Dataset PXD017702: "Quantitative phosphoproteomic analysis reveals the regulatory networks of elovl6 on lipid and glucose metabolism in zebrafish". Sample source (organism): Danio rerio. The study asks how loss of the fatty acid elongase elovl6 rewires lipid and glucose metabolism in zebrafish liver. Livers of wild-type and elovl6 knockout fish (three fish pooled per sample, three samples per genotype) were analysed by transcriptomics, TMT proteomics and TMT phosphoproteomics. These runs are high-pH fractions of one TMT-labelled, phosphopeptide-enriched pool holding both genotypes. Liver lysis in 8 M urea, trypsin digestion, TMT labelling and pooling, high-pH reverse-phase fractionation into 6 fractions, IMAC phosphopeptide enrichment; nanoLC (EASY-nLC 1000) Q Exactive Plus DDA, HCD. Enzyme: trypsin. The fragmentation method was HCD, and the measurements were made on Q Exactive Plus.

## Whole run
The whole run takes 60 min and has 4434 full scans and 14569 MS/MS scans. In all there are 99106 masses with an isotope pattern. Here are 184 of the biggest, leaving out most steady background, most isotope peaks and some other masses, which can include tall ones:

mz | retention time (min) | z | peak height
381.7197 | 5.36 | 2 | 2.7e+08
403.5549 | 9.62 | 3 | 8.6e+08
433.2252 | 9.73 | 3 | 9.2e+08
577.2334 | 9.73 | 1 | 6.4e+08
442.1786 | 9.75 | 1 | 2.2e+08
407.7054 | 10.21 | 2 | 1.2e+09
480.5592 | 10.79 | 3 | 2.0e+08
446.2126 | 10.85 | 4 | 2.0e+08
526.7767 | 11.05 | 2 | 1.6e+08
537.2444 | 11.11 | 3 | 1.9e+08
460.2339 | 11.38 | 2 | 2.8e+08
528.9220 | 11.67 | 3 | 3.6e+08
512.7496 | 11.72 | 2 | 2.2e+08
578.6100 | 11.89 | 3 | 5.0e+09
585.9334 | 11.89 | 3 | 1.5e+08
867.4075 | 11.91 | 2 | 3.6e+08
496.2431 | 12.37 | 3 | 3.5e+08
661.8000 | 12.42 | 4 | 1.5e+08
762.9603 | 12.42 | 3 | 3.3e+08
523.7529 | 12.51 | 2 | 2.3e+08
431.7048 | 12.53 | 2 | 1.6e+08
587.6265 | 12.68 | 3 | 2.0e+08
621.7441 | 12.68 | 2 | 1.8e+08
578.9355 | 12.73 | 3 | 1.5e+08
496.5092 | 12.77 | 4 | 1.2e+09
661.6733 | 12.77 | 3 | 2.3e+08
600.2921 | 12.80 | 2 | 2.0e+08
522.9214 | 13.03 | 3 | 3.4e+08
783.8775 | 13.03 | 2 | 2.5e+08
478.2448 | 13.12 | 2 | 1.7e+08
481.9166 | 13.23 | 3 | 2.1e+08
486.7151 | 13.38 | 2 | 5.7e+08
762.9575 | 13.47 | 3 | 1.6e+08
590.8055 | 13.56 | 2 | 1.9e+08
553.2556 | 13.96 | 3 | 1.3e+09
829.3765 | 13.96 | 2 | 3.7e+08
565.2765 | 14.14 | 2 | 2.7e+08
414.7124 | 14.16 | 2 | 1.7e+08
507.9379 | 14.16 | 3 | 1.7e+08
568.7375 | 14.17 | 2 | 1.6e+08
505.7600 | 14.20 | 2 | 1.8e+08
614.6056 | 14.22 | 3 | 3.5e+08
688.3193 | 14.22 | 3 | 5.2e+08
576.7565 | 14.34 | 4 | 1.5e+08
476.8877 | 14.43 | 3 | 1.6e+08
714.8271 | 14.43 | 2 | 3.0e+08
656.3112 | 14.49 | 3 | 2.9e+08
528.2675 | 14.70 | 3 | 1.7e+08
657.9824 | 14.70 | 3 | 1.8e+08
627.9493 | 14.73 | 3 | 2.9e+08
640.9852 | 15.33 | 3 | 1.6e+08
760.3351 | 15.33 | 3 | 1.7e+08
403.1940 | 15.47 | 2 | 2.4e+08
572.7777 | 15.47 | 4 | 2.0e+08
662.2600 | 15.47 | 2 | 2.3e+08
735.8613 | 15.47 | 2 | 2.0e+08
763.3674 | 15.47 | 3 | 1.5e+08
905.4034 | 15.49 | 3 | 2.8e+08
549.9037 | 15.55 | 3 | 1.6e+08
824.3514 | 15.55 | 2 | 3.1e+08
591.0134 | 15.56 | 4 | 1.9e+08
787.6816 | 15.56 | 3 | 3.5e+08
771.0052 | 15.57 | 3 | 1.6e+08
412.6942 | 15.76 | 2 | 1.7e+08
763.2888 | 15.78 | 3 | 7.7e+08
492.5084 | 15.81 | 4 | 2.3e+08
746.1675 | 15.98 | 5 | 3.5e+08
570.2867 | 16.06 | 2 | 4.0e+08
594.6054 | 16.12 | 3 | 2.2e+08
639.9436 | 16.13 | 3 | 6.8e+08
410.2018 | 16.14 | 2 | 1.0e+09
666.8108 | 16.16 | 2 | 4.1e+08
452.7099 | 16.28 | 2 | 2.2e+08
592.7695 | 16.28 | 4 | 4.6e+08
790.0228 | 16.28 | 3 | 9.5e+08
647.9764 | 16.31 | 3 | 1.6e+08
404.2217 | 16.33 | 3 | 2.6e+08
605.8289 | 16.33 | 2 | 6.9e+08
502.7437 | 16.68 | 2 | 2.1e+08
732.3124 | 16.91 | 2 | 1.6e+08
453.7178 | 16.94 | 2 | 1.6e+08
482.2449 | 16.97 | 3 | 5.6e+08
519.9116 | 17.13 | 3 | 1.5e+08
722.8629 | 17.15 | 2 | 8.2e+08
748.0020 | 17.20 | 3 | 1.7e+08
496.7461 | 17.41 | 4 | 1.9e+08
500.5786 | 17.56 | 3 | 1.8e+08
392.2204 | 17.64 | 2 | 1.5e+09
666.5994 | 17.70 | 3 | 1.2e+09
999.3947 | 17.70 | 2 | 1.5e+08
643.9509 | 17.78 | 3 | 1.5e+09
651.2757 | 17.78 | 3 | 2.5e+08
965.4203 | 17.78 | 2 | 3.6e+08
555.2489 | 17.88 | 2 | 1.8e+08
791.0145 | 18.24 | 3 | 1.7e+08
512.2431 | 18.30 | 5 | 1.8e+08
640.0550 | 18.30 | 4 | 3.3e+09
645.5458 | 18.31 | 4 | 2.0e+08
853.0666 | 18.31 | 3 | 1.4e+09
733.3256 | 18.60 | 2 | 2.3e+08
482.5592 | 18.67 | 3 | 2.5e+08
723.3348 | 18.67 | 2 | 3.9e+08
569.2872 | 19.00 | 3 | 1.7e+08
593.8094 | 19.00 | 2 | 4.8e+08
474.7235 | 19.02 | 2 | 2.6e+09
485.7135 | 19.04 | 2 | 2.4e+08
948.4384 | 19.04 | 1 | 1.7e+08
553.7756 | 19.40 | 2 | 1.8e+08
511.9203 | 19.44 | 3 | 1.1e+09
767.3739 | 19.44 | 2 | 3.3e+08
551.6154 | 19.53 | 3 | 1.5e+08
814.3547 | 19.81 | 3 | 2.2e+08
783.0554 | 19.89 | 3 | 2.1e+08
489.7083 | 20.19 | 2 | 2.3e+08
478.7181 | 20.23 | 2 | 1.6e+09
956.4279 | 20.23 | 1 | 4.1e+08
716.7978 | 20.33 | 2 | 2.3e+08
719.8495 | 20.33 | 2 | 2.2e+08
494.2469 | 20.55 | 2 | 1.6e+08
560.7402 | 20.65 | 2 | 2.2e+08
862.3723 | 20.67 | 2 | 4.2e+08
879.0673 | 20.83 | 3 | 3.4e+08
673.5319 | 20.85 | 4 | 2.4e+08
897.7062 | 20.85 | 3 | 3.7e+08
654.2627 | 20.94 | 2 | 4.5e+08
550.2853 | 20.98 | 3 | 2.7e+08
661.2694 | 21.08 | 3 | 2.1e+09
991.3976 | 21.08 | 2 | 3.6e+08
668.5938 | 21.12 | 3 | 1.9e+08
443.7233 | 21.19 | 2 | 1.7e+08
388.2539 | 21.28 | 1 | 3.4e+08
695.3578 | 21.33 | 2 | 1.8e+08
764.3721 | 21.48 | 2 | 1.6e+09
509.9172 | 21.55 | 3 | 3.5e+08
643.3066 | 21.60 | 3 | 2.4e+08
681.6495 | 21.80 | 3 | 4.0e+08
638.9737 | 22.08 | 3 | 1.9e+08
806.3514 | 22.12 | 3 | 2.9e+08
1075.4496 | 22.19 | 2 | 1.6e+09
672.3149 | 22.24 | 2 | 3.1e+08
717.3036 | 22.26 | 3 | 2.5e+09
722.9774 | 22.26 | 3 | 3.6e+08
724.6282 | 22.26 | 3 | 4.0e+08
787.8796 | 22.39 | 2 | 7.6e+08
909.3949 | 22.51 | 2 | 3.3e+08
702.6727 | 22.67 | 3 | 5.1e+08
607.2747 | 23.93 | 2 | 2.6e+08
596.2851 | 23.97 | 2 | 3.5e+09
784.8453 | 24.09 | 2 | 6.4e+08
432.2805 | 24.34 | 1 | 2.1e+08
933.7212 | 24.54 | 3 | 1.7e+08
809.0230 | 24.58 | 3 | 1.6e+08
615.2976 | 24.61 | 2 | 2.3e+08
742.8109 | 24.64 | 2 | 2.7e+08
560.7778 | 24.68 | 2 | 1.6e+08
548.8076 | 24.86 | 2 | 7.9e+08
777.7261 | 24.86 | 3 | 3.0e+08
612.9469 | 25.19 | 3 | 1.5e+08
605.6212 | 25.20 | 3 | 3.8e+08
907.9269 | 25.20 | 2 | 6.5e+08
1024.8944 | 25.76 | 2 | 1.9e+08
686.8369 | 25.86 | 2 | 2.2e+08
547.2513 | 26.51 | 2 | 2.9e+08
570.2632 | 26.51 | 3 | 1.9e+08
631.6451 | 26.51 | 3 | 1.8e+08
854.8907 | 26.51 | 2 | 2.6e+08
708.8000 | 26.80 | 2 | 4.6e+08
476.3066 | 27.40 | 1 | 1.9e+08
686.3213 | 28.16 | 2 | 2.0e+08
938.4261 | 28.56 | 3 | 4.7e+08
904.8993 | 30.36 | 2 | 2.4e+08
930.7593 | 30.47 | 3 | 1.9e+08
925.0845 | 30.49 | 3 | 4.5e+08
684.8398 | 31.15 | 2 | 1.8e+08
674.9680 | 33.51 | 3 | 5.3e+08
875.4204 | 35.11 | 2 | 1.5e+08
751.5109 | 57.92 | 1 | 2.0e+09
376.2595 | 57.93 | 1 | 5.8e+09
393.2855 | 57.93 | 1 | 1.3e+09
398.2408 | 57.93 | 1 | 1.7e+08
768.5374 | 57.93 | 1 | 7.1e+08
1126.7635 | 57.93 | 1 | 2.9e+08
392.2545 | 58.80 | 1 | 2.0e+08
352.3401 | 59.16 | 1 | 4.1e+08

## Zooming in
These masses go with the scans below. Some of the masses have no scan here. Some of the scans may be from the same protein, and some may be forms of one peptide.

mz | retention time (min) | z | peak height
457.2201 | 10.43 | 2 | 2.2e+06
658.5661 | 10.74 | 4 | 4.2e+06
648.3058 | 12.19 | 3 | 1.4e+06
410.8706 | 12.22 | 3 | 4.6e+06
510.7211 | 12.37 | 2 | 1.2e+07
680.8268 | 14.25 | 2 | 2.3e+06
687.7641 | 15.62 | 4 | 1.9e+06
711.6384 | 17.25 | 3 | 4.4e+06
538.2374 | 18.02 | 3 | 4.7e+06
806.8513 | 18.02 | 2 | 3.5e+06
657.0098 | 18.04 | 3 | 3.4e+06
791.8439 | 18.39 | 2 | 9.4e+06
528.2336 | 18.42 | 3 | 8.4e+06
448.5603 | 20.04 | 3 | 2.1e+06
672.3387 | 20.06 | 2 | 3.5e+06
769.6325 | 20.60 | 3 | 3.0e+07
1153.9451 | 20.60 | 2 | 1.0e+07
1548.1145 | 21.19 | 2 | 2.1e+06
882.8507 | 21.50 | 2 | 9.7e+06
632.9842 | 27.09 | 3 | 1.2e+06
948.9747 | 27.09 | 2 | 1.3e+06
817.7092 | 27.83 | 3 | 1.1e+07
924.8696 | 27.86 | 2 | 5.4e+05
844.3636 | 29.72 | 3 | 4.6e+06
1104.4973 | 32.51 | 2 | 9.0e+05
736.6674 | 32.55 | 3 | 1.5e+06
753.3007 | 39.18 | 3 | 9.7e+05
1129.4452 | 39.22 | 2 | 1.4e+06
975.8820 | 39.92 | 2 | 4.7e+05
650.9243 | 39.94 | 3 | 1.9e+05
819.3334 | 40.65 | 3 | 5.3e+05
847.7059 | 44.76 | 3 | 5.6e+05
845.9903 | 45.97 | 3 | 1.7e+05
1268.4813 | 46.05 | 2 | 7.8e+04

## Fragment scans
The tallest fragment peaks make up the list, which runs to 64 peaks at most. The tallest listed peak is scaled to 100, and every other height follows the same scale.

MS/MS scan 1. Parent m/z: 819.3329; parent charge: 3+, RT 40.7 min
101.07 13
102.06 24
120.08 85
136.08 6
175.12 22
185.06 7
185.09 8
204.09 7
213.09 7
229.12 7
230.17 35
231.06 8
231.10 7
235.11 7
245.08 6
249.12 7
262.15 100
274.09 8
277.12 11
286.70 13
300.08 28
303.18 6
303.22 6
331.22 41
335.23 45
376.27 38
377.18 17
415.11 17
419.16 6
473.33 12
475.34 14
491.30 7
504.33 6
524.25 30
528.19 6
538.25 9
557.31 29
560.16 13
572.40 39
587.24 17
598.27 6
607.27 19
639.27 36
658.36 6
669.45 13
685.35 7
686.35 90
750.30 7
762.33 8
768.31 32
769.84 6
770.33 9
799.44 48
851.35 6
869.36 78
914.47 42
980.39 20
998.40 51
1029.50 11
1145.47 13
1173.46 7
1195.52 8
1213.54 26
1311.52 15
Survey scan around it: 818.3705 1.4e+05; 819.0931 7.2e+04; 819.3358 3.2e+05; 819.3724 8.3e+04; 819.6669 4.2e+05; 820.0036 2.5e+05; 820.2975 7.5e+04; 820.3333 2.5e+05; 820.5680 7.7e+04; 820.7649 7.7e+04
Matched peaks:
y2: 262.15
b4: 686.35
Imm-F: 120.08
y7: 869.36
y8: 998.40
b5: 799.44
b6: 914.47
b1: 331.22
y5: 639.27
cleaved tag: 230.17
y6: 768.31
y4: 524.25
b3: 557.31
b9-H3PO4: 1213.54
Imm-E: 102.06
y1: 175.12
y8-H2O: 980.39
y3: 377.18
b9: 1311.52
y9: 1145.47
internal-FE: 277.12
b7: 1029.50
internal-DD: 231.06
internal-ET: 231.10
y6-H2O: 750.30
internal-ET-H2O: 213.09
internal-LD: 229.12
internal-FE-CO: 249.12
internal-ED: 245.08
a4: 658.36
a1: 303.22
y7-H2O: 851.35
Best candidate: [TMT6plex]-TPEELDDS[Phospho]DFETEDFDSR - confident
From: Catenin alpha-1 (ctnna1, Q9PVF8)

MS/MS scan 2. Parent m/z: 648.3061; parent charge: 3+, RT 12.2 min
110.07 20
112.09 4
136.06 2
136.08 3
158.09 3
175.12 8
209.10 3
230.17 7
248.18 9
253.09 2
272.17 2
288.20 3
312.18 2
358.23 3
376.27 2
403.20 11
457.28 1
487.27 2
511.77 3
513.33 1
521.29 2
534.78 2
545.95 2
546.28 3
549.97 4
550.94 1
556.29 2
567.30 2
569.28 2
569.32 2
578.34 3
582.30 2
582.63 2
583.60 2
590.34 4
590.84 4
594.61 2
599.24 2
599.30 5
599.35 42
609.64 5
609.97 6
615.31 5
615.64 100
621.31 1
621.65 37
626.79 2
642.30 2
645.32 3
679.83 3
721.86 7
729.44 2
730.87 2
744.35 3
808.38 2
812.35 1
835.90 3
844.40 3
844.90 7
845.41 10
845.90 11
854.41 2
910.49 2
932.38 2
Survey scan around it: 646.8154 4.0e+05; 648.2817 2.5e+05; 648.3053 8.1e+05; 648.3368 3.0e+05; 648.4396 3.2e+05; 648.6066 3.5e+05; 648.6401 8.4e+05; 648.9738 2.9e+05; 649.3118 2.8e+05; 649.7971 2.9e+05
Matched peaks:
precursor-H3PO4 3+: 615.64
y5: 403.20
y1: 175.12
cleaved tag: 230.17
b11-H3PO4 2+: 721.86
Imm-R-NH3: 112.09
y13 2+: 645.32
b1: 358.23
y1-NH3: 158.09
y15-H3PO4 2+: 744.35
y14-H3PO4 2+: 679.83
b2: 487.27
b3-H3PO4: 556.29
y12: 932.38
precursor-H2O 3+: 642.30
b5 2+: 534.78
b4-H3PO4 2+: 457.28
Best candidate: [TMT6plex]-QES[Phospho]K[TMT6plex]GGGGGEDGGGGR - fairly confident
From: Density-regulated protein (denr, Q6DH65)

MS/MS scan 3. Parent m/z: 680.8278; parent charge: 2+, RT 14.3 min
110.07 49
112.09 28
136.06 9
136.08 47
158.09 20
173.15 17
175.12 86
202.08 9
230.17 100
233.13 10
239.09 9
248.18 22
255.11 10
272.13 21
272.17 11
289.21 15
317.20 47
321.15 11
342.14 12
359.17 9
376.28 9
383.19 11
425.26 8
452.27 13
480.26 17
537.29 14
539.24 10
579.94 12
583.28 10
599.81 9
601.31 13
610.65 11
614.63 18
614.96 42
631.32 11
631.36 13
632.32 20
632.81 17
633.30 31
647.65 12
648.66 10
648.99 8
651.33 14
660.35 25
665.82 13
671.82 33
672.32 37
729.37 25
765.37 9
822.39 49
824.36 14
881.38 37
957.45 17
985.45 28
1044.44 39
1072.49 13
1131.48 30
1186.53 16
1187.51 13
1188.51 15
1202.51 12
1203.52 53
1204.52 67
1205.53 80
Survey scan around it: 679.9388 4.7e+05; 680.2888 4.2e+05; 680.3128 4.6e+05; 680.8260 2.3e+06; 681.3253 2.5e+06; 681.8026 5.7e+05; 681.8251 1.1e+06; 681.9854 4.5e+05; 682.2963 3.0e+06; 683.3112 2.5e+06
Matched peaks:
cleaved tag: 230.17
y1: 175.12
b8: 822.39
b1: 317.20
Imm-Y: 136.08
y11: 1044.44
y10: 881.38
precursor-NH3 2+: 672.32
precursor-H2O 2+: 671.82
Imm-R-NH3: 112.09
b9: 985.45
y2-NH3: 272.13
y1-NH3: 158.09
a9: 957.45
b2: 480.26
b11: 1186.53
a1: 289.21
y9: 824.36
b5: 651.33
b3: 537.29
a2: 452.27
b10: 1072.49
y3-NH3: 359.17
b7: 765.37
Best candidate: [TMT6plex]-SYGGGGGGYSNR - confident
From: Cold inducible RNA binding protein b isoform 3 (cirbpb, A0A8M1P6M4)

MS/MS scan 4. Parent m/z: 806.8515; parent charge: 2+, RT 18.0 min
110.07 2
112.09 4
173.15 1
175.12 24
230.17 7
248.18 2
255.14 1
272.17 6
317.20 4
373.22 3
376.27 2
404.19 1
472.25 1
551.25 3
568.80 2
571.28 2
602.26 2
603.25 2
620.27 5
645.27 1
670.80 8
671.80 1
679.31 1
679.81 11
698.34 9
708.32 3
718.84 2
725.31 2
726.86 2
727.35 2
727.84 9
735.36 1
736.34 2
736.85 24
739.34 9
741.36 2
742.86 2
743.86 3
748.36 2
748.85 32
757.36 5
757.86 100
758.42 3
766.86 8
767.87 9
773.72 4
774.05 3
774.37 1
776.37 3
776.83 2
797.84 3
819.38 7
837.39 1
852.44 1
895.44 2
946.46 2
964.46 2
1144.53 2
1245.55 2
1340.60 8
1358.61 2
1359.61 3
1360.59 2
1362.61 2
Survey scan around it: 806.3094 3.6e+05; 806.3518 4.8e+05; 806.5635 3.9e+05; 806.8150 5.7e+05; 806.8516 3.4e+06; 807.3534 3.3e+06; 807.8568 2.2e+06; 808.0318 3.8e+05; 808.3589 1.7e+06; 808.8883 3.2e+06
Matched peaks:
precursor-H3PO4 2+: 757.86
y1: 175.12
b5: 739.34
b11-H3PO4 2+: 670.80
b11-H3PO4: 1340.60
cleaved tag: 230.17
y6-H3PO4: 620.27
Imm-R-NH3: 112.09
b1: 317.20
y7-H3PO4: 776.37
precursor-H2O 2+: 797.84
y5: 551.25
b6: 895.44
b7-H3PO4: 964.46
y4: 404.19
Best candidate: [TMT6plex]-SYGSDRS[Phospho]FGGDR - confident
From: Cold inducible RNA binding protein b isoform 3 (cirbpb, A0A8M1P6M4)

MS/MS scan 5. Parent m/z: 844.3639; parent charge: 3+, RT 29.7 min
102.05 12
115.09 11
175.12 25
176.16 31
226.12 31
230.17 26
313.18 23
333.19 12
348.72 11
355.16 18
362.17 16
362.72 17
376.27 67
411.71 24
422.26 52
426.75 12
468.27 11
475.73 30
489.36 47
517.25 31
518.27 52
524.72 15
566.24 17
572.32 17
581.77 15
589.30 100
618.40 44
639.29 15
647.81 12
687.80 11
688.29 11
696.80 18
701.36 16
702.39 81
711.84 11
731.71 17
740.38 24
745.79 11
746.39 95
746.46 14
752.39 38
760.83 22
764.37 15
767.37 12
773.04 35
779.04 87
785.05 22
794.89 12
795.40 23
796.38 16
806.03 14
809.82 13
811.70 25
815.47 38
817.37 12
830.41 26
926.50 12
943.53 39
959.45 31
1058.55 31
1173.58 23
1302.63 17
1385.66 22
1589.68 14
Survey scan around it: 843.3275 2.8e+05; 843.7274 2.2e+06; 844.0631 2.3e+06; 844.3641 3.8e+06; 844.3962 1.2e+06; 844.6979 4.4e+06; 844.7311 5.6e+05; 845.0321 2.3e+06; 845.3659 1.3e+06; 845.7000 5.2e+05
Matched peaks:
y6: 589.30
y7: 702.39
y5: 518.27
y9: 943.53
y8: 815.47
y10: 1058.55
b6-H3PO4 2+: 475.73
cleaved tag: 230.17
y1: 175.12
precursor-H3PO4 3+: 811.70
b5-H3PO4 2+: 411.71
y11: 1173.58
y13-H3PO4: 1385.66
y12: 1302.63
b7-H3PO4 2+: 566.24
b4-H3PO4 2+: 362.17
b6 2+: 524.72
b11-H3PO4 2+: 809.82
y3: 333.19
Imm-E: 102.05
y9-NH3: 926.50
b10-H3PO4 2+: 745.79
Best candidate: [TMT6plex]-S[Phospho]RTS[Phospho]VQT[Phospho]EDDQLIAGQSAR - leaning; or [TMT6plex]-SRT[Phospho]S[Phospho]VQT[Phospho]EDDQLIAGQSAR - doubtful; or [TMT6plex]-S[Phospho]RT[Phospho]SVQT[Phospho]EDDQLIAGQSAR - doubtful
Same sequence; the site is what is uncertain.
From: Catenin alpha-1 (ctnna1, Q9PVF8)

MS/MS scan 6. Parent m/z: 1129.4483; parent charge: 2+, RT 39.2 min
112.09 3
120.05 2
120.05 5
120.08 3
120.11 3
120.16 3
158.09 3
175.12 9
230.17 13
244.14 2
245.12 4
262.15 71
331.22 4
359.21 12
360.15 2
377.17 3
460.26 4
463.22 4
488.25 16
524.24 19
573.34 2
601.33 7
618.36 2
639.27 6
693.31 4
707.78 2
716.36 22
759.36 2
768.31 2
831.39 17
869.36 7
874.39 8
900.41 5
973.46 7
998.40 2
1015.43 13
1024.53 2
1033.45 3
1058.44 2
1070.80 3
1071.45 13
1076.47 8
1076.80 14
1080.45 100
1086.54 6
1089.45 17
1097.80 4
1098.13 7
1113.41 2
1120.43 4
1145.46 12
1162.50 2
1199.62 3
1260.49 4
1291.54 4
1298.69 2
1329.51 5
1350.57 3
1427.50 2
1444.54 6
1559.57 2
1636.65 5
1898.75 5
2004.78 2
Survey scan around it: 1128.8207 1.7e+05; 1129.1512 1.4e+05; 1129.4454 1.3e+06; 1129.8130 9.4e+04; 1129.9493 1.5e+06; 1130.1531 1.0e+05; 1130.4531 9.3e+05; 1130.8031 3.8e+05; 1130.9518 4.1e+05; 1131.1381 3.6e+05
Against scan 1, this peptide measures about 198.09 Da lighter. Shared peaks include that scan's y1, y2, y3, y4, y5, y6, y7 and y9. Shifted by that mass: scan 1's b3 to 359.21 (b1 here), b4 to 488.25 (b2 here), b5 to 601.33 (b3 here), b6 to 716.36 (b4 here), b7 to 831.39 (b5 here).
Matched peaks:
precursor-H3PO4 2+: 1080.45
y2: 262.15
b4: 716.36
y4: 524.24
b5: 831.39
b2: 488.25
b7-H3PO4: 1015.43
cleaved tag: 230.17
b1: 359.21
y9: 1145.46
y1: 175.12
y7: 869.36
b3: 601.33
y12-H3PO4: 1444.54
y5: 639.27
y11-H3PO4: 1329.51
b6-H3PO4: 900.41
b14-H3PO4: 1898.75
b12-H3PO4: 1636.65
a1: 331.22
y2-NH3: 245.12
a2: 460.26
precursor-H2O 2+: 1120.43
b9-H3PO4: 1291.54
y1-NH3: 158.09
Imm-F: 120.08
Imm-R-NH3: 112.09
y3: 377.17
b8-H3PO4: 1162.50
y13-H3PO4: 1559.57
y11: 1427.50
y3-NH3: 360.15
y2-H2O: 244.14
b7: 1113.41
y6: 768.31
a3: 573.34
Best candidate: [TMT6plex]-EELDDS[Phospho]DFETEDFDSR - confident
From: Catenin alpha-1 (ctnna1, Q9PVF8)

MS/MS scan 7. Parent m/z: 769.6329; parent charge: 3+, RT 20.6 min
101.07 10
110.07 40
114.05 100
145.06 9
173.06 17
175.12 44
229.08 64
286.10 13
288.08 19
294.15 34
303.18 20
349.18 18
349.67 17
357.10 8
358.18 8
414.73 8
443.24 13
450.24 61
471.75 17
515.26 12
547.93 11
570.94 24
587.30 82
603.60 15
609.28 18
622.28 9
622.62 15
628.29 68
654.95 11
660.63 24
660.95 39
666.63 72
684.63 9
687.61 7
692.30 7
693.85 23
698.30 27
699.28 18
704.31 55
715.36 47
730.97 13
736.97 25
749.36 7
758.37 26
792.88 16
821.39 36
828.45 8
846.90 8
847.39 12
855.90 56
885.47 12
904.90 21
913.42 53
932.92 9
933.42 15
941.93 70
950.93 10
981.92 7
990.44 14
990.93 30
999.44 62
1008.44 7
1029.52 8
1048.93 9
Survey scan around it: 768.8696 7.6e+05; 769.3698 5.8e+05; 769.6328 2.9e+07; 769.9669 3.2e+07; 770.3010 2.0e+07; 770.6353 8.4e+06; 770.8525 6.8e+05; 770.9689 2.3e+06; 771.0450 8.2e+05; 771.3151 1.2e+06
Matched peaks:
b1: 114.05
y4: 587.30
b2: 229.08
y3: 450.24
y5: 715.36
y1: 175.12
Imm-H: 110.07
y16-H3PO4 2+: 821.39
y4 2+: 294.15
y14 2+: 758.37
precursor-H3PO4 3+: 736.97
y13 2+: 693.85
y17-H3PO4 2+: 904.90
y2: 303.18
internal-DGD: 288.08
y8 2+: 471.75
y5-NH3 2+: 349.67
internal-DG: 173.06
y15-H3PO4 2+: 792.88
b3: 286.10
y7 2+: 443.24
y9 2+: 515.26
y7: 885.47
Imm-Q: 101.07
internal-GS: 145.06
y9: 1029.52
y6 2+: 414.73
y5 2+: 358.18
y6: 828.45
y14-H2O 2+: 749.36
Best candidate: [Acetyl]-ADGDS[Phospho]GS[Phospho]ERGGSSGGLQHFQR - confident
From: Transcriptional regulator protein Pur-beta (purb, Q6PHK6)

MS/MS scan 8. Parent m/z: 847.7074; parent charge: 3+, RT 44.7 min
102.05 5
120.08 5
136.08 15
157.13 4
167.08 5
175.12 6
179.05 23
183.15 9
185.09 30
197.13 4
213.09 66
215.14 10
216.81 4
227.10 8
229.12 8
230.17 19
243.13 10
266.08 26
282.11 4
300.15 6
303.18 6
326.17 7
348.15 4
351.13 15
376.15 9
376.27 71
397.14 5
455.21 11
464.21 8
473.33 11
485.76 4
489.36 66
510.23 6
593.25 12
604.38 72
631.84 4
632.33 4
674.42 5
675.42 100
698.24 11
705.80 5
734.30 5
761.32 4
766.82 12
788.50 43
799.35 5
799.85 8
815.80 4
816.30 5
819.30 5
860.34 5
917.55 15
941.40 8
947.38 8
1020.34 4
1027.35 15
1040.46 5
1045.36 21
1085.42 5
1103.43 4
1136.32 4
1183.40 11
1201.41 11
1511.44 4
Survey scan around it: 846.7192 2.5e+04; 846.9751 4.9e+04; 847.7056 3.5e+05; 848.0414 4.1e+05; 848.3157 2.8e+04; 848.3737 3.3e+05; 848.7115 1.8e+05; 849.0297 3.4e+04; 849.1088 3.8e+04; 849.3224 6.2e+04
Matched peaks: no assignments
Best candidate: no peptide assigned

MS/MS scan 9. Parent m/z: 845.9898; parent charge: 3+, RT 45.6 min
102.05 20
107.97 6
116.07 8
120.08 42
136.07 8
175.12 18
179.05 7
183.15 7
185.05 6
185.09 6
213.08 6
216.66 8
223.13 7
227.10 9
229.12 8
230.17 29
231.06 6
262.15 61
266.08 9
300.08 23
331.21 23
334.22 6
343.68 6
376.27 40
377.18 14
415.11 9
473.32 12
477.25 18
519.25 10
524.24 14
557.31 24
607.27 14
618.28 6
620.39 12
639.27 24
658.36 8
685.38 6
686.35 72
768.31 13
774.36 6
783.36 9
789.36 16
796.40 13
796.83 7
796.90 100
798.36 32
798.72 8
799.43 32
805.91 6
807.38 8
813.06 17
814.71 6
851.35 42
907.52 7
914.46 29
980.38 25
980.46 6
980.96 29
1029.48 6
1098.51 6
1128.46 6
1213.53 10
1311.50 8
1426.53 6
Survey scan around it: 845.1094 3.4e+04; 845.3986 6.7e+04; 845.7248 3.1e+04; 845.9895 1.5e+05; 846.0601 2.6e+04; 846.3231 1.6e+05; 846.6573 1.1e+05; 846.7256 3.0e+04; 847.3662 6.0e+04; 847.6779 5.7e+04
Compared with scan 1, the neutral mass is about 79.97 Da heavier. The peaks in common include that scan's b7, b9, y1, y2, y3, y4, y5 and y6.
Matched peaks:
b4: 686.35
y2: 262.15
Imm-F: 120.08
y7-H3PO4: 851.35
b5: 799.43
b6: 914.46
cleaved tag: 230.17
y8-H3PO4: 980.38
y5: 639.27
b3: 557.31
b1: 331.21
Imm-E: 102.05
y1: 175.12
y3: 377.18
y4: 524.24
y6: 768.31
b9-H3PO4: 1213.53
internal-PE: 227.10
internal-LD: 229.12
a4: 658.36
b9: 1311.50
b8-H3PO4: 1098.51
internal-DD: 231.06
b7: 1029.48
Best candidate: [TMT6plex]-TPEELDDS[Phospho]DFET[Phospho]EDFDSR - confident
From: Catenin alpha-1 (ctnna1, Q9PVF8)

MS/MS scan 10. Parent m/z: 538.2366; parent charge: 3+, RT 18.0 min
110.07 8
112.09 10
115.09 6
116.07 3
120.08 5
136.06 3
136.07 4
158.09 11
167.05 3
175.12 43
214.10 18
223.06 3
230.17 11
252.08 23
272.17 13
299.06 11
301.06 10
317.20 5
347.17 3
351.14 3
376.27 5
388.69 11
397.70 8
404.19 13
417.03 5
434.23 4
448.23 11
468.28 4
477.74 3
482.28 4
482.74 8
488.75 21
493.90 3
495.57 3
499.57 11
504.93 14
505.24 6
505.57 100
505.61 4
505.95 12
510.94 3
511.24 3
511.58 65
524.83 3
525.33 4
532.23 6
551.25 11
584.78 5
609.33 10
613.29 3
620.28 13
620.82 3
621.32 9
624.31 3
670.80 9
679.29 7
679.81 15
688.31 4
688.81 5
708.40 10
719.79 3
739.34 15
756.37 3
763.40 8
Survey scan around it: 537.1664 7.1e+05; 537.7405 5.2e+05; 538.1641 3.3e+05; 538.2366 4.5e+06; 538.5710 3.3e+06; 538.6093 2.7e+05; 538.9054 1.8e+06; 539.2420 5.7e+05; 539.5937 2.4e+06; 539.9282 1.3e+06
Same neutral mass as scan 4, in a different charge state and at about the same time. The peaks in common include that scan's b1, b5, y1, y4 and y5.
Matched peaks:
precursor-H3PO4 3+: 505.57
y1: 175.12
b5: 739.34
y6-H3PO4: 620.28
y4: 404.19
cleaved tag: 230.17
y7-H3PO4 2+: 388.69
y5: 551.25
y1-NH3: 158.09
b6 2+: 448.23
Imm-R-NH3: 112.09
b11-H3PO4 2+: 670.80
b7-H3PO4 2+: 482.74
precursor-H2O 3+: 532.23
Imm-F: 120.08
b1: 317.20
b9-H3PO4 2+: 584.78
Imm-Y: 136.07
b11 2+: 719.79
b4: 624.31
y3: 347.17
b10-H3PO4 2+: 613.29
Best candidate: [TMT6plex]-SYGSDRS[Phospho]FGGDR - confident
From: Cold inducible RNA binding protein b isoform 3 (cirbpb, A0A8M1P6M4)

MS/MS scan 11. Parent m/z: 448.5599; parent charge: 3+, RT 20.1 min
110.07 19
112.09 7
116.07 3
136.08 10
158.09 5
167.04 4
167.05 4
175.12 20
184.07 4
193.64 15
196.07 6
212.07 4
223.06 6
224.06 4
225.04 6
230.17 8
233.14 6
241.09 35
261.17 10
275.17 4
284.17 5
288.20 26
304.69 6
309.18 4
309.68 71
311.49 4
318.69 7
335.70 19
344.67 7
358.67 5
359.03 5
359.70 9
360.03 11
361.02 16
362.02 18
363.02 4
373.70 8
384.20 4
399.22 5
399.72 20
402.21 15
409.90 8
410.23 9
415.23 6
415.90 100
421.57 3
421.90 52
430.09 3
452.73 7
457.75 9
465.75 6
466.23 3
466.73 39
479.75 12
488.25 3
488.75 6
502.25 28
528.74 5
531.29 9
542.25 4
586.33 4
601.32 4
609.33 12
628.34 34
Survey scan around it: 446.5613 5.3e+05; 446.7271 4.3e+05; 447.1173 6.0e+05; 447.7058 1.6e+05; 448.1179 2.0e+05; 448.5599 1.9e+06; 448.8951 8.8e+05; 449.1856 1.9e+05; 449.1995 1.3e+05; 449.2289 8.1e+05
Matched peaks:
precursor-H3PO4 3+: 415.90
b3-H3PO4 2+: 309.68
y5: 628.34
y2: 288.20
y1: 175.12
b1 2+: 193.64
b6-H3PO4 2+: 479.75
Imm-Y: 136.08
y4: 531.29
cleaved tag: 230.17
Imm-R-NH3: 112.09
b5-H3PO4 2+: 415.23
b6 2+: 528.74
y1-NH3: 158.09
b3 2+: 358.67
b2 2+: 275.17
Best candidate: [TMT6plex]-RYS[Phospho]PNELR - confident
From: PHD finger protein 10 (phf10, Q6NWE1)

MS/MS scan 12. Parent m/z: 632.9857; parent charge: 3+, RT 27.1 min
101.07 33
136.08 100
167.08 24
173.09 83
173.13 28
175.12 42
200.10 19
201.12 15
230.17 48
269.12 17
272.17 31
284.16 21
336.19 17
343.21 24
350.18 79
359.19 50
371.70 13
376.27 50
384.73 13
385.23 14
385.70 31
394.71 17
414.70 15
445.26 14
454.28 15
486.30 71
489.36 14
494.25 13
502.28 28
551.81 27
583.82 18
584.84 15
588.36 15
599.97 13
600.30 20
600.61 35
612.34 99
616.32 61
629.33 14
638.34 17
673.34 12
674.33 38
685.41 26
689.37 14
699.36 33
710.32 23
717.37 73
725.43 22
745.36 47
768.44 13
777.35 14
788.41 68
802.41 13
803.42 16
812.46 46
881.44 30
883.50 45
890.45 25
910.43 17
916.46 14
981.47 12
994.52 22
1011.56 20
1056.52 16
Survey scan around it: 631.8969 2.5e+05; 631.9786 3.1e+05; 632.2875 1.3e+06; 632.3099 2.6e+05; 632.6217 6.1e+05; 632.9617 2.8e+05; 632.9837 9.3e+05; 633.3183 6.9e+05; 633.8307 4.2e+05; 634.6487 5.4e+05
Matched peaks:
y6-H3PO4: 612.34
b5: 717.37
y4: 486.30
b6: 788.41
b4: 616.32
cleaved tag: 230.17
y8-H3PO4: 812.46
y9-H3PO4: 883.50
y1: 175.12
Imm-Q: 101.07
b5-H2O: 699.36
b3: 502.28
y6: 710.32
y7-H3PO4: 725.43
y10-H3PO4: 1011.56
y8: 910.43
b9-H2O: 1056.52
b7: 916.46
b2: 445.26
a5: 689.37
y9: 981.47
Best candidate: [TMT6plex]-NTGNTAQASIGS[Phospho]PLTR - confident
From: CLIP-associating protein 2 (clasp2, Q6NYW6)

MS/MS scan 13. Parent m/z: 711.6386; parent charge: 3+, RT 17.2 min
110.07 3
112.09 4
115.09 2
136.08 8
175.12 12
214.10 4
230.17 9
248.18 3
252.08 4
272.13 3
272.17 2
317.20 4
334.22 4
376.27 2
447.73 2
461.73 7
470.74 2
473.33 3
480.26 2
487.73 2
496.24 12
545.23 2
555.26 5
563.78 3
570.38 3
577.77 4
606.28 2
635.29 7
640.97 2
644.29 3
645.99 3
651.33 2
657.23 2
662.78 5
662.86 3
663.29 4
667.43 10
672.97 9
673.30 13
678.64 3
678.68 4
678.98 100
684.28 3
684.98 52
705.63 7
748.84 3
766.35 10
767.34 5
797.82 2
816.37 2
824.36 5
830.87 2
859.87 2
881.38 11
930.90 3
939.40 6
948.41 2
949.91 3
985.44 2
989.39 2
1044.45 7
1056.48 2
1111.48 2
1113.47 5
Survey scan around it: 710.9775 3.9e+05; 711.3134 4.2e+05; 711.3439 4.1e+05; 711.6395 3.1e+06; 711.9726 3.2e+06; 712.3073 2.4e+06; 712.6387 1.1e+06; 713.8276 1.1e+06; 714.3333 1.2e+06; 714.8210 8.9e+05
Relative to scan 3, the neutral mass is about 772.25 Da heavier. The peaks in common include that scan's b1, b2, b5, y1, y9, y10 and y11.
Matched peaks:
precursor-H3PO4 3+: 678.98
y1: 175.12
b8-H3PO4 2+: 496.24
y10: 881.38
b6: 766.35
cleaved tag: 230.17
Imm-Y: 136.08
b7 2+: 461.73
precursor-H2O 3+: 705.63
y11: 1044.45
y6-H2O: 635.29
y9: 824.36
y12-H3PO4: 1113.47
y8: 767.34
Imm-R-NH3: 112.09
b9-H3PO4 2+: 577.77
b1: 317.20
y13 2+: 684.28
b18-H3PO4 2+: 930.90
b15-H3PO4 2+: 748.84
y2-NH3: 272.13
b8 2+: 545.23
b2: 480.26
b5: 651.33
b10-H3PO4 2+: 606.28
y18-H3PO4 2+: 859.87
b15 2+: 797.82
Best candidate: [TMT6plex]-SYGGGDRS[Phospho]YGGGGGGYSNR - confident
From: Cold inducible RNA binding protein b isoform 3 (cirbpb, A0A8M1P6M4)

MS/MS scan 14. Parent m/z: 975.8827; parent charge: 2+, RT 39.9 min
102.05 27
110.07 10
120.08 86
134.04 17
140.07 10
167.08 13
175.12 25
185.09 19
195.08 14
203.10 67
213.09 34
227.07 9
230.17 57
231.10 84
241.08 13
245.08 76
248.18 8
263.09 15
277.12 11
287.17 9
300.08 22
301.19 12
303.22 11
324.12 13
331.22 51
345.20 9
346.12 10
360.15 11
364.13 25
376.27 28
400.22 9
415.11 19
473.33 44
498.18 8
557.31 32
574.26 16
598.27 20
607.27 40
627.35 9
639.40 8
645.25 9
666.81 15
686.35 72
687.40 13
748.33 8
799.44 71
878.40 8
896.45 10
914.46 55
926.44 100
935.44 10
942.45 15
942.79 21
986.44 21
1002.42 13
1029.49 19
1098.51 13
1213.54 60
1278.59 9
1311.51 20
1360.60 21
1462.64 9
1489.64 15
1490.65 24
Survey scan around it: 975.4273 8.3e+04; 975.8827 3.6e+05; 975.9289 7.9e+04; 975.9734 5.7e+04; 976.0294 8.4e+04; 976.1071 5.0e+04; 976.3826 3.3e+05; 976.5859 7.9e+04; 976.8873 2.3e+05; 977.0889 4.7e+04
Relative to scan 1, this peptide measures about 505.23 Da lighter. Recurring here: that scan's b1, b3, b4, b5, b6, b7 and b9. Moved by the same mass: scan 1's y5 to 134.04 (y1 here), y6 to 263.09 (y2 here), y7 to 364.13 (y3 here).
Matched peaks:
Imm-F: 120.08
internal-ET: 231.10
y2-H2O: 245.08
b4: 686.35
b5: 799.44
internal-ET-CO: 203.10
b9-H3PO4: 1213.54
cleaved tag: 230.17
b6: 914.46
b1: 331.22
internal-ET-H2O: 213.09
b3: 557.31
Imm-E: 102.05
y3: 364.13
b11-H3PO4 M+1: 1490.65
b10-H3PO4: 1360.60
b9: 1311.51
b7: 1029.49
y1: 134.04
y2: 263.09
b11-H3PO4: 1489.64
b8-H3PO4: 1098.51
internal-FE: 277.12
a1: 303.22
b6-H2O: 896.45
y3-H2O: 346.12
Best candidate: [TMT6plex]-TPEELDDS[Phospho]DFETED - confident
From: Catenin alpha-1 (ctnna1, Q9PVF8)

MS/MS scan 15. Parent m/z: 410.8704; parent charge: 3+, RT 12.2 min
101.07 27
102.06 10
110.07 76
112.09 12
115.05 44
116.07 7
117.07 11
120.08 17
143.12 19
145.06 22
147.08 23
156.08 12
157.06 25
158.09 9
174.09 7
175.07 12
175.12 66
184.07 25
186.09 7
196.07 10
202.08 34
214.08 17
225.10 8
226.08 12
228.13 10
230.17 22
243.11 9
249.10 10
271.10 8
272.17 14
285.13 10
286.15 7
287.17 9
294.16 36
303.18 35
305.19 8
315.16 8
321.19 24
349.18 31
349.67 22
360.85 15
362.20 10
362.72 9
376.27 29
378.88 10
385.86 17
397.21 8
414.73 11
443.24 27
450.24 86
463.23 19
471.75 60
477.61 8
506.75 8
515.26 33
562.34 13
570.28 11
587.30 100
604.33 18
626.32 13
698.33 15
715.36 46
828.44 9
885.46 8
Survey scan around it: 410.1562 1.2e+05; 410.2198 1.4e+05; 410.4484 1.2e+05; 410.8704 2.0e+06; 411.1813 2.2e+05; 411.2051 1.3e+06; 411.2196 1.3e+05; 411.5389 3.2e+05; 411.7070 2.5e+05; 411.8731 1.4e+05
Relative to scan 7, the neutral mass is about 1076.29 Da lighter. Recurring here: scan 7's y4 2+, y5, y6, y6 2+, y7, y7 2+, y8 2+ and y9 2+.
Matched peaks:
y4: 587.30
y3: 450.24
Imm-H: 110.07
y1: 175.12
y8 2+: 471.75
y5: 715.36
b2: 115.05
y4 2+: 294.16
y2: 303.18
b3: 202.08
y9 2+: 515.26
Imm-Q: 101.07
y7 2+: 443.24
b3-H2O: 184.07
internal-SS-H2O: 157.06
internal-SS-CO: 147.08
y5-NH3 2+: 349.67
internal-GS: 145.06
y8-NH3 2+: 463.23
Imm-F: 120.08
y5-NH3: 698.33
internal-SS: 175.07
Imm-R-NH3: 112.09
y6 2+: 414.73
internal-GS-CO: 117.07
y4-NH3: 570.28
internal-HF: 285.13
internal-GGL: 228.13
y6: 828.44
y1-NH3: 158.09
y9-NH3 2+: 506.75
y7: 885.46
b4-H2O: 271.10
internal-SGGL: 315.16
y2-NH3: 286.15
a3: 174.09
Best candidate: GGSSGGLQHFQR - confident
From: Transcriptional regulator protein Pur-beta (purb, Q6PHK6)

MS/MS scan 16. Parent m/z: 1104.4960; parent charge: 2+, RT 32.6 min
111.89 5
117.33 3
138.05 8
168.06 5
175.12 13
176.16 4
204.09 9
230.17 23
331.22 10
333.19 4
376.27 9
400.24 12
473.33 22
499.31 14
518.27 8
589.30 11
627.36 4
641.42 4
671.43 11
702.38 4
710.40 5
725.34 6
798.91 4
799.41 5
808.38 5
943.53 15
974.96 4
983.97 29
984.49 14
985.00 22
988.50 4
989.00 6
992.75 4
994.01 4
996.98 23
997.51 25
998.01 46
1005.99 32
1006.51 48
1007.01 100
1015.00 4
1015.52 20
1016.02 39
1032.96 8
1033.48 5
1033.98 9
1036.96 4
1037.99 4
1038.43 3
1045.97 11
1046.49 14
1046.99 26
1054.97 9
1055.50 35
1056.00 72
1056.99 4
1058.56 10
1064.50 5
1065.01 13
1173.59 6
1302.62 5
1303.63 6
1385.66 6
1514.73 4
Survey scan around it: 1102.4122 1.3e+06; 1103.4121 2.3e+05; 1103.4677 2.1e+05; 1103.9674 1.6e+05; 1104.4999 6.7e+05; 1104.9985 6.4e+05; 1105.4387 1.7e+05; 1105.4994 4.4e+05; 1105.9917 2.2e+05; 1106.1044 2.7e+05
Matched peaks:
precursor-H3PO4 2+ M+1: 1056.00
precursor-H3PO4 2+: 1055.50
cleaved tag: 230.17
y9: 943.53
b3-H3PO4: 499.31
y1: 175.12
b2-H3PO4: 400.24
y6: 589.30
b1: 331.22
y10: 1058.56
y5: 518.27
y12 M+1: 1303.63
y13-H3PO4: 1385.66
b4: 725.34
y11: 1173.59
y12: 1302.62
b5-H3PO4: 808.38
y7: 702.38
b4-H3PO4: 627.36
y3: 333.19
Best candidate: [TMT6plex]-TS[Phospho]VQT[Phospho]EDDQLIAGQSAR - confident
From: Catenin alpha-1 (ctnna1, Q9PVF8)

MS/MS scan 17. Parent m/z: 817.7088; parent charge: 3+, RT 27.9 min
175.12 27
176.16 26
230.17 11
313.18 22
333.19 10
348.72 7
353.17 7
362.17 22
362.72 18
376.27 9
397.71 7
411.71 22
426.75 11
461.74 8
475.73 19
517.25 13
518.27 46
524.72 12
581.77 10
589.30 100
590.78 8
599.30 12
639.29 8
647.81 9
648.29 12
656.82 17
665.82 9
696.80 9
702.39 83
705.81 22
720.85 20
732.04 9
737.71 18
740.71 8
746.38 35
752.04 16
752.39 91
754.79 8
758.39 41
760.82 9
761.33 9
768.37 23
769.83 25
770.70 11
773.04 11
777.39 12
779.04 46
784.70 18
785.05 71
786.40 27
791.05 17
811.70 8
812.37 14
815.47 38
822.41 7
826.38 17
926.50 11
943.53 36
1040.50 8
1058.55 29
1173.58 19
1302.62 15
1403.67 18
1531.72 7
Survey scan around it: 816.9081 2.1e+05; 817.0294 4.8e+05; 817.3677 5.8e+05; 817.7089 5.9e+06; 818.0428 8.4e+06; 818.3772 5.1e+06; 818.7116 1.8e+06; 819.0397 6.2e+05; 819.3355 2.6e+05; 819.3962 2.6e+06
Relative to scan 16, the neutral mass is about 243.13 Da heavier. Shared peaks include scan 16's y3, y5, y6, y7, y9, y10, y11 and y12.
Matched peaks:
y6: 589.30
y7: 702.39
precursor-H3PO4 3+: 785.05
y5: 518.27
y8: 815.47
y9: 943.53
y10: 1058.55
y1: 175.12
b11-H3PO4 2+: 769.83
b10-H3PO4 2+: 705.81
b4-H3PO4 2+: 362.17
b5-H3PO4 2+: 411.71
y11: 1173.58
b6-H3PO4 2+: 475.73
y13: 1403.67
b12-H3PO4 2+: 826.38
y12: 1302.62
b9-H3PO4 2+: 648.29
b6 2+: 524.72
cleaved tag: 230.17
y9-NH3: 926.50
y3: 333.19
b10 2+: 754.79
b8-H3PO4 2+: 590.78
precursor-H2O 3+: 811.70
b5-H3PO4: 822.41
y14: 1531.72
Best candidate: [TMT6plex]-S[Phospho]RTS[Phospho]VQTEDDQLIAGQSAR - leaning; or [TMT6plex]-S[Phospho]RT[Phospho]SVQTEDDQLIAGQSAR - doubtful; or [TMT6plex]-SRT[Phospho]S[Phospho]VQTEDDQLIAGQSAR - doubtful
Same sequence; the site is what is uncertain.
From: Catenin alpha-1 (ctnna1, Q9PVF8)

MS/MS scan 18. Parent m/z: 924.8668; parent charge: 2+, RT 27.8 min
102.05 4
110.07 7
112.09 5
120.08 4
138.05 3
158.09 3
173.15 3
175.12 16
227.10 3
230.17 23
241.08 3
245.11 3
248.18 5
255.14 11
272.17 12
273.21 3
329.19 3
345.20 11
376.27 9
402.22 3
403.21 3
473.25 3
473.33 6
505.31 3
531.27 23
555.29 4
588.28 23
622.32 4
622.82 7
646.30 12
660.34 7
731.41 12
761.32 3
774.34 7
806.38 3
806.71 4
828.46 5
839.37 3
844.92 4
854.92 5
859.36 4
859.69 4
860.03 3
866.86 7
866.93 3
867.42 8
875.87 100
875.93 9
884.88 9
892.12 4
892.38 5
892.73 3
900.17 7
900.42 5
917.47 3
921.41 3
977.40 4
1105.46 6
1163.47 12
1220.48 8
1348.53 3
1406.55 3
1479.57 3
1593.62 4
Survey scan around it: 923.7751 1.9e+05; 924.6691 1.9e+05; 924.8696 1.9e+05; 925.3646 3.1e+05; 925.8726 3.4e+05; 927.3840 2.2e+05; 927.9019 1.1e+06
Matched peaks:
precursor-H3PO4 2+: 875.87
y4: 531.27
b4: 588.28
cleaved tag: 230.17
y1: 175.12
y5: 646.30
y2: 272.17
y10-H3PO4: 1163.47
b1: 345.20
y2-NH3: 255.14
b10-H3PO4: 1220.48
b6: 774.34
b9-H3PO4: 1105.46
Imm-R-NH3: 112.09
Imm-E: 102.05
y8-H3PO4: 977.40
Imm-F: 120.08
y13-H3PO4: 1406.55
b2: 402.22
b12-H3PO4: 1479.57
y3: 403.21
y6: 761.32
b3: 473.25
y1-NH3: 158.09
b11-H3PO4: 1348.53
b7: 921.41
Best candidate: [TMT6plex]-DGADGEFS[Phospho]DDQMPR - confident
From: Tax1-binding protein 1 homolog B (tax1bp1b, Q6P132)

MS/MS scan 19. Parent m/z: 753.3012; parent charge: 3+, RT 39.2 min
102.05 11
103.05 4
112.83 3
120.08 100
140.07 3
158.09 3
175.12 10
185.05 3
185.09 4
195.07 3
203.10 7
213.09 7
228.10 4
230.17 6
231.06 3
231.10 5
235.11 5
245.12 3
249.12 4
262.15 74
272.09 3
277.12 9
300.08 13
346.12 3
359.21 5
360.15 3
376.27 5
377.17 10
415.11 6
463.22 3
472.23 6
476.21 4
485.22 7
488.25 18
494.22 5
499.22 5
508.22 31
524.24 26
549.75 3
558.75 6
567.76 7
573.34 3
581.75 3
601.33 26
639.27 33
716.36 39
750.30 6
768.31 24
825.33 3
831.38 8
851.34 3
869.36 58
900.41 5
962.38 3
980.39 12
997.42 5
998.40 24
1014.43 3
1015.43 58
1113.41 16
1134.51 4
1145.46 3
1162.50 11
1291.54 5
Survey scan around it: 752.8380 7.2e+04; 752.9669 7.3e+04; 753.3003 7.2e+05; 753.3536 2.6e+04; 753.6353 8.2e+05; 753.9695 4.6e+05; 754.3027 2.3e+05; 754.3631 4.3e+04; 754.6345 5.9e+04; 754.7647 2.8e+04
Same neutral mass as scan 6, at another charge and at about the same time. Recurring here: that scan's y1, y2, y3, y4, y5, y6, y7 and y9.
Matched peaks:
Imm-F: 120.08
y2: 262.15
b7-H3PO4: 1015.43
y7: 869.36
b4: 716.36
y5: 639.27
b3: 601.33
y4: 524.24
y6: 768.31
b2: 488.25
b7: 1113.41
Imm-E: 102.05
b8-H3PO4: 1162.50
y3: 377.17
y1: 175.12
internal-FE: 277.12
b5: 831.38
internal-ET-CO: 203.10
internal-ET-H2O: 213.09
cleaved tag: 230.17
y6-H2O: 750.30
b1: 359.21
internal-ET: 231.10
b6-H3PO4: 900.41
b9-H3PO4: 1291.54
internal-FE-CO: 249.12
y2-NH3: 245.12
internal-DD: 231.06
internal-TED: 346.12
y3-NH3: 360.15
y7-H2O: 851.34
a3: 573.34
y1-NH3: 158.09
y9: 1145.46
Best candidate: [TMT6plex]-EELDDS[Phospho]DFETEDFDSR - confident
From: Catenin alpha-1 (ctnna1, Q9PVF8)

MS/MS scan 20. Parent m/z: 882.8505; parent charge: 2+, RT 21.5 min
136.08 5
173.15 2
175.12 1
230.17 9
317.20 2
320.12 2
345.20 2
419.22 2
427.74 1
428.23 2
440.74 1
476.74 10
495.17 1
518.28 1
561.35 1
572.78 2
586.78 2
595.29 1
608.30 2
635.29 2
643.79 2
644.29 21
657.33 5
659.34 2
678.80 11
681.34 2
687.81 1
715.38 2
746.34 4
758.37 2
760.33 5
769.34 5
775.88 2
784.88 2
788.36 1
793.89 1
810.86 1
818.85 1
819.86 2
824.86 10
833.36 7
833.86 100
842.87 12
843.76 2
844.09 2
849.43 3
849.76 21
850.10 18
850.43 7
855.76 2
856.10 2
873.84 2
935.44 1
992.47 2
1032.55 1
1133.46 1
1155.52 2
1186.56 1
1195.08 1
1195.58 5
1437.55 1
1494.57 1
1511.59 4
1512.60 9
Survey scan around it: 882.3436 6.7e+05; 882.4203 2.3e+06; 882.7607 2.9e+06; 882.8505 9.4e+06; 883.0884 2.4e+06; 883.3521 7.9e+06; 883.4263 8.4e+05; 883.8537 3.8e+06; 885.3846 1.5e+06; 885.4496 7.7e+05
Matched peaks:
precursor-H3PO4 2+: 833.86
b10 2+: 644.29
b11-H3PO4 2+: 678.80
b7 2+: 476.74
cleaved tag: 230.17
b12-H3PO4 2+: 760.33
Imm-Y: 136.08
b1: 317.20
b9 2+: 586.78
b9-NH3: 1155.52
b8-NH3: 992.47
b10-H2O 2+: 635.29
precursor-H2O 2+: 873.84
b5: 681.34
b6 2+: 419.22
y4-H3PO4: 495.17
b4: 518.28
b11-NH3: 1437.55
b7-NH3: 935.44
Best candidate: [TMT6plex]-SGGSYRDGYDS[Phospho]YE - confident
From: Cold inducible RNA binding protein b isoform 3 (cirbpb, A0A8M1P6M4)

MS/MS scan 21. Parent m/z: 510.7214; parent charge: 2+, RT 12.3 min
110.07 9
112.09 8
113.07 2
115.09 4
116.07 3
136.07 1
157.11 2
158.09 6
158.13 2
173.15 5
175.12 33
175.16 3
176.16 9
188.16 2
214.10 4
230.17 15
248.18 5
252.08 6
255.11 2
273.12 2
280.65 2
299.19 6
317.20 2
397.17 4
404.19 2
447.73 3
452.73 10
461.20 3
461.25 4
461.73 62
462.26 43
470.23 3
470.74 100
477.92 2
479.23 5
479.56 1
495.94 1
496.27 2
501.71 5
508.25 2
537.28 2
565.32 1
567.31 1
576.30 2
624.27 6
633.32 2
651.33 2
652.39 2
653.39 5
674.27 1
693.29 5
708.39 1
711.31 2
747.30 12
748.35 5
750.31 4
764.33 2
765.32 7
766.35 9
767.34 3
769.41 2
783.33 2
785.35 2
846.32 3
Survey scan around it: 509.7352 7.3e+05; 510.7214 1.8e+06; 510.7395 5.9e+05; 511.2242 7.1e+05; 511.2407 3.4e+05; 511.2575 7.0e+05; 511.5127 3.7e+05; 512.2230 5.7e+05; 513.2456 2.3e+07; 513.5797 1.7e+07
Matched peaks:
precursor-H3PO4 2+: 461.73
y1: 175.12
cleaved tag: 230.17
Imm-R-NH3: 112.09
y1-NH3: 158.09
y6: 624.27
precursor-H2O 2+: 501.71
b1: 397.17
b6: 846.32
y2-NH3: 273.12
y1-H2O: 157.11
b5-H3PO4: 633.32
b4-H3PO4: 576.30
y4: 404.19
b4: 674.27
Imm-Y: 136.07
Best candidate: [TMT6plex]-S[Phospho]YGGGDR - confident
From: Cold inducible RNA binding protein b isoform 3 (cirbpb, A0A8M1P6M4)

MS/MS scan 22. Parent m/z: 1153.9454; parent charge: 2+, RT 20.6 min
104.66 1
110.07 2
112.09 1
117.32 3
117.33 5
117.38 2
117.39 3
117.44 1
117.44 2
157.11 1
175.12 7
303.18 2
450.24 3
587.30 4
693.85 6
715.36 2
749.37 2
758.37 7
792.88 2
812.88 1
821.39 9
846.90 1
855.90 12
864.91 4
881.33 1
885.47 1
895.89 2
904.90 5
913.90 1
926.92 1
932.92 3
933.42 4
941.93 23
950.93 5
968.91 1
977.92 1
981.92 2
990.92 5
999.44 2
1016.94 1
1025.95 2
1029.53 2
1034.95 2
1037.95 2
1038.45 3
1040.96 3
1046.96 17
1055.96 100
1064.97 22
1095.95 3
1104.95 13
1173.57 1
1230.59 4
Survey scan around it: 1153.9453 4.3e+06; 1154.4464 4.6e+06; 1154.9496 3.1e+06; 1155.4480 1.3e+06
The same neutral mass as scan 7, at another charge and at about the same time. Recurring here: scan 7's y2, y3, y4, y5, y7, y9, y13 2+ and y14 2+.
Matched peaks:
precursor-H3PO4 2+: 1104.95
y16-H3PO4 2+: 821.39
y14 2+: 758.37
y1: 175.12
y13 2+: 693.85
y19-H3PO4 2+: 990.92
y17-H3PO4 2+: 904.90
y12: 1230.59
y4: 587.30
y3: 450.24
y15-H3PO4 2+: 792.88
y2: 303.18
y14-H2O 2+: 749.37
Imm-H: 110.07
y5: 715.36
y9: 1029.53
Imm-R-NH3: 112.09
y11: 1173.57
y7: 885.47
y1-H2O: 157.11
Best candidate: [Acetyl]-ADGDS[Phospho]GS[Phospho]ERGGSSGGLQHFQR - confident
From: Transcriptional regulator protein Pur-beta (purb, Q6PHK6)

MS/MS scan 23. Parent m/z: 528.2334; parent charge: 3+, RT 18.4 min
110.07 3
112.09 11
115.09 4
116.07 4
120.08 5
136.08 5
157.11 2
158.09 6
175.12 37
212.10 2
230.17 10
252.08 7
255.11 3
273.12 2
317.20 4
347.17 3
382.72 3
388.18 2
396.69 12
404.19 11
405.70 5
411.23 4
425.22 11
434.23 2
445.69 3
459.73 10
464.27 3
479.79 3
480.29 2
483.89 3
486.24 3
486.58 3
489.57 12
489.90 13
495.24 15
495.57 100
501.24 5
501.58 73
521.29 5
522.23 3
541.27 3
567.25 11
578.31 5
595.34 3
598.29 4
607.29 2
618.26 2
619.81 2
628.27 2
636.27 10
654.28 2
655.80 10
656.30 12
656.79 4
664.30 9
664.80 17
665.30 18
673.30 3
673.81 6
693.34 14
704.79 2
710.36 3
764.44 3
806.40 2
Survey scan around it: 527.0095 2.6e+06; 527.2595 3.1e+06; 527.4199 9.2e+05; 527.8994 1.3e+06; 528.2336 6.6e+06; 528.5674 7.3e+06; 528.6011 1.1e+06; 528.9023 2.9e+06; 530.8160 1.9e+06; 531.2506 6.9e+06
Matched peaks:
precursor-H3PO4 3+: 495.57
y1: 175.12
b5: 693.34
b11-H3PO4 2+ M+1: 656.30
y7-H3PO4 2+: 396.69
Imm-R-NH3: 112.09
b6 2+: 425.22
y5: 567.25
y4: 404.19
y6-H3PO4: 636.27
b11-H3PO4 2+: 655.80
cleaved tag: 230.17
b7-H3PO4 2+: 459.73
y1-NH3: 158.09
Imm-F: 120.08
Imm-Y: 136.08
b4: 578.31
b3: 521.29
b1: 317.20
b10-H3PO4 2+: 598.29
precursor-H2O 3+: 522.23
y3: 347.17
b8-H3PO4 2+: 541.27
b2: 464.27
b11 2+: 704.79
y1-H2O: 157.11
y2-NH3: 273.12
Best candidate: [TMT6plex]-SFGGDRS[Phospho]YGGDR - confident
From: Cold inducible RNA binding protein b isoform 3 (cirbpb, A0A8M1P6M4)

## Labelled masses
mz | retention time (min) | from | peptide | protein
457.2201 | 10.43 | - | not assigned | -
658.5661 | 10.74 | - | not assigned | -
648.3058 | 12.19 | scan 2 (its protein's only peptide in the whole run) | [TMT6plex]-QES[Phospho]K[TMT6plex]GGGGGEDGGGGR | denr (rests on one peptide)
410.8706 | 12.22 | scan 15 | GGSSGGLQHFQR | purb
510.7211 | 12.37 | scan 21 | [TMT6plex]-S[Phospho]YGGGDR | cirbpb
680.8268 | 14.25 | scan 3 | [TMT6plex]-SYGGGGGGYSNR | cirbpb
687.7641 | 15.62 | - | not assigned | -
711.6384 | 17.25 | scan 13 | [TMT6plex]-SYGGGDRS[Phospho]YGGGGGGYSNR | cirbpb
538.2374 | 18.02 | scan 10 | [TMT6plex]-SYGSDRS[Phospho]FGGDR | cirbpb
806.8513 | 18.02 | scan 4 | [TMT6plex]-SYGSDRS[Phospho]FGGDR | cirbpb
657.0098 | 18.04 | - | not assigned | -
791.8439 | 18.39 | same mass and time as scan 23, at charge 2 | [TMT6plex]-SFGGDRS[Phospho]YGGDR | cirbpb
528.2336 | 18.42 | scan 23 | [TMT6plex]-SFGGDRS[Phospho]YGGDR | cirbpb
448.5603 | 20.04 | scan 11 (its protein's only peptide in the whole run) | [TMT6plex]-RYS[Phospho]PNELR | phf10 (rests on one peptide)
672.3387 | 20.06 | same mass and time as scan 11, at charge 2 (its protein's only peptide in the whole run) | [TMT6plex]-RYS[Phospho]PNELR | phf10 (rests on one peptide)
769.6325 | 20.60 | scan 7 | [Acetyl]-ADGDS[Phospho]GS[Phospho]ERGGSSGGLQHFQR | purb
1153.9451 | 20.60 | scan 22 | [Acetyl]-ADGDS[Phospho]GS[Phospho]ERGGSSGGLQHFQR | purb
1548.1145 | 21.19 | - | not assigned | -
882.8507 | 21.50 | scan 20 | [TMT6plex]-SGGSYRDGYDS[Phospho]YE | cirbpb
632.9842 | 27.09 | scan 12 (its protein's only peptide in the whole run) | [TMT6plex]-NTGNTAQASIGS[Phospho]PLTR | clasp2 (rests on one peptide)
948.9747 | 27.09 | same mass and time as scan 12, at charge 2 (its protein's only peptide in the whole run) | [TMT6plex]-NTGNTAQASIGS[Phospho]PLTR | clasp2 (rests on one peptide)
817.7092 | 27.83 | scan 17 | [TMT6plex]-S[Phospho]RTS[Phospho]VQTEDDQLIAGQSAR (site uncertain) | ctnna1
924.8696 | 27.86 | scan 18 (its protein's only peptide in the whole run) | [TMT6plex]-DGADGEFS[Phospho]DDQMPR | tax1bp1b (rests on one peptide)
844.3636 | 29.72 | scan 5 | [TMT6plex]-S[Phospho]RTS[Phospho]VQT[Phospho]EDDQLIAGQSAR (site uncertain) | ctnna1
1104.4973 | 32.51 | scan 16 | [TMT6plex]-TS[Phospho]VQT[Phospho]EDDQLIAGQSAR | ctnna1
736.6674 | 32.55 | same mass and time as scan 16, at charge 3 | [TMT6plex]-TS[Phospho]VQT[Phospho]EDDQLIAGQSAR | ctnna1
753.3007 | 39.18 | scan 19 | [TMT6plex]-EELDDS[Phospho]DFETEDFDSR | ctnna1
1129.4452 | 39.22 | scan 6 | [TMT6plex]-EELDDS[Phospho]DFETEDFDSR | ctnna1
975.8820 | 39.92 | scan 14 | [TMT6plex]-TPEELDDS[Phospho]DFETED | ctnna1
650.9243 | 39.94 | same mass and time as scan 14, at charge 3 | [TMT6plex]-TPEELDDS[Phospho]DFETED | ctnna1
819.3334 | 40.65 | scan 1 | [TMT6plex]-TPEELDDS[Phospho]DFETEDFDSR | ctnna1
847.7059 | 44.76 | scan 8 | not assigned | -
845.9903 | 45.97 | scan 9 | [TMT6plex]-TPEELDDS[Phospho]DFET[Phospho]EDFDSR | ctnna1
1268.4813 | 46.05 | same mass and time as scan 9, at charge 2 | [TMT6plex]-TPEELDDS[Phospho]DFET[Phospho]EDFDSR | ctnna1

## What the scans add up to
- Scans 1, 5, 6, 9, 14, 16, 17 and 19: 5 peptides of Catenin alpha-1 (ctnna1, Q9PVF8). These scans cover residues 634-670 of its 907 residues.
- Scans 3, 4, 10, 13, 20, 21 and 23: 6 peptides of Cold inducible RNA binding protein b isoform 3 (cirbpb, A0A8M1P6M4). These scans cover residues 119-143, 151-169 and 191-203 of its 203 residues.
- Scans 7, 15 and 22: 2 peptides of Transcriptional regulator protein Pur-beta (purb, Q6PHK6). These scans cover residues 2-22 of its 297 residues.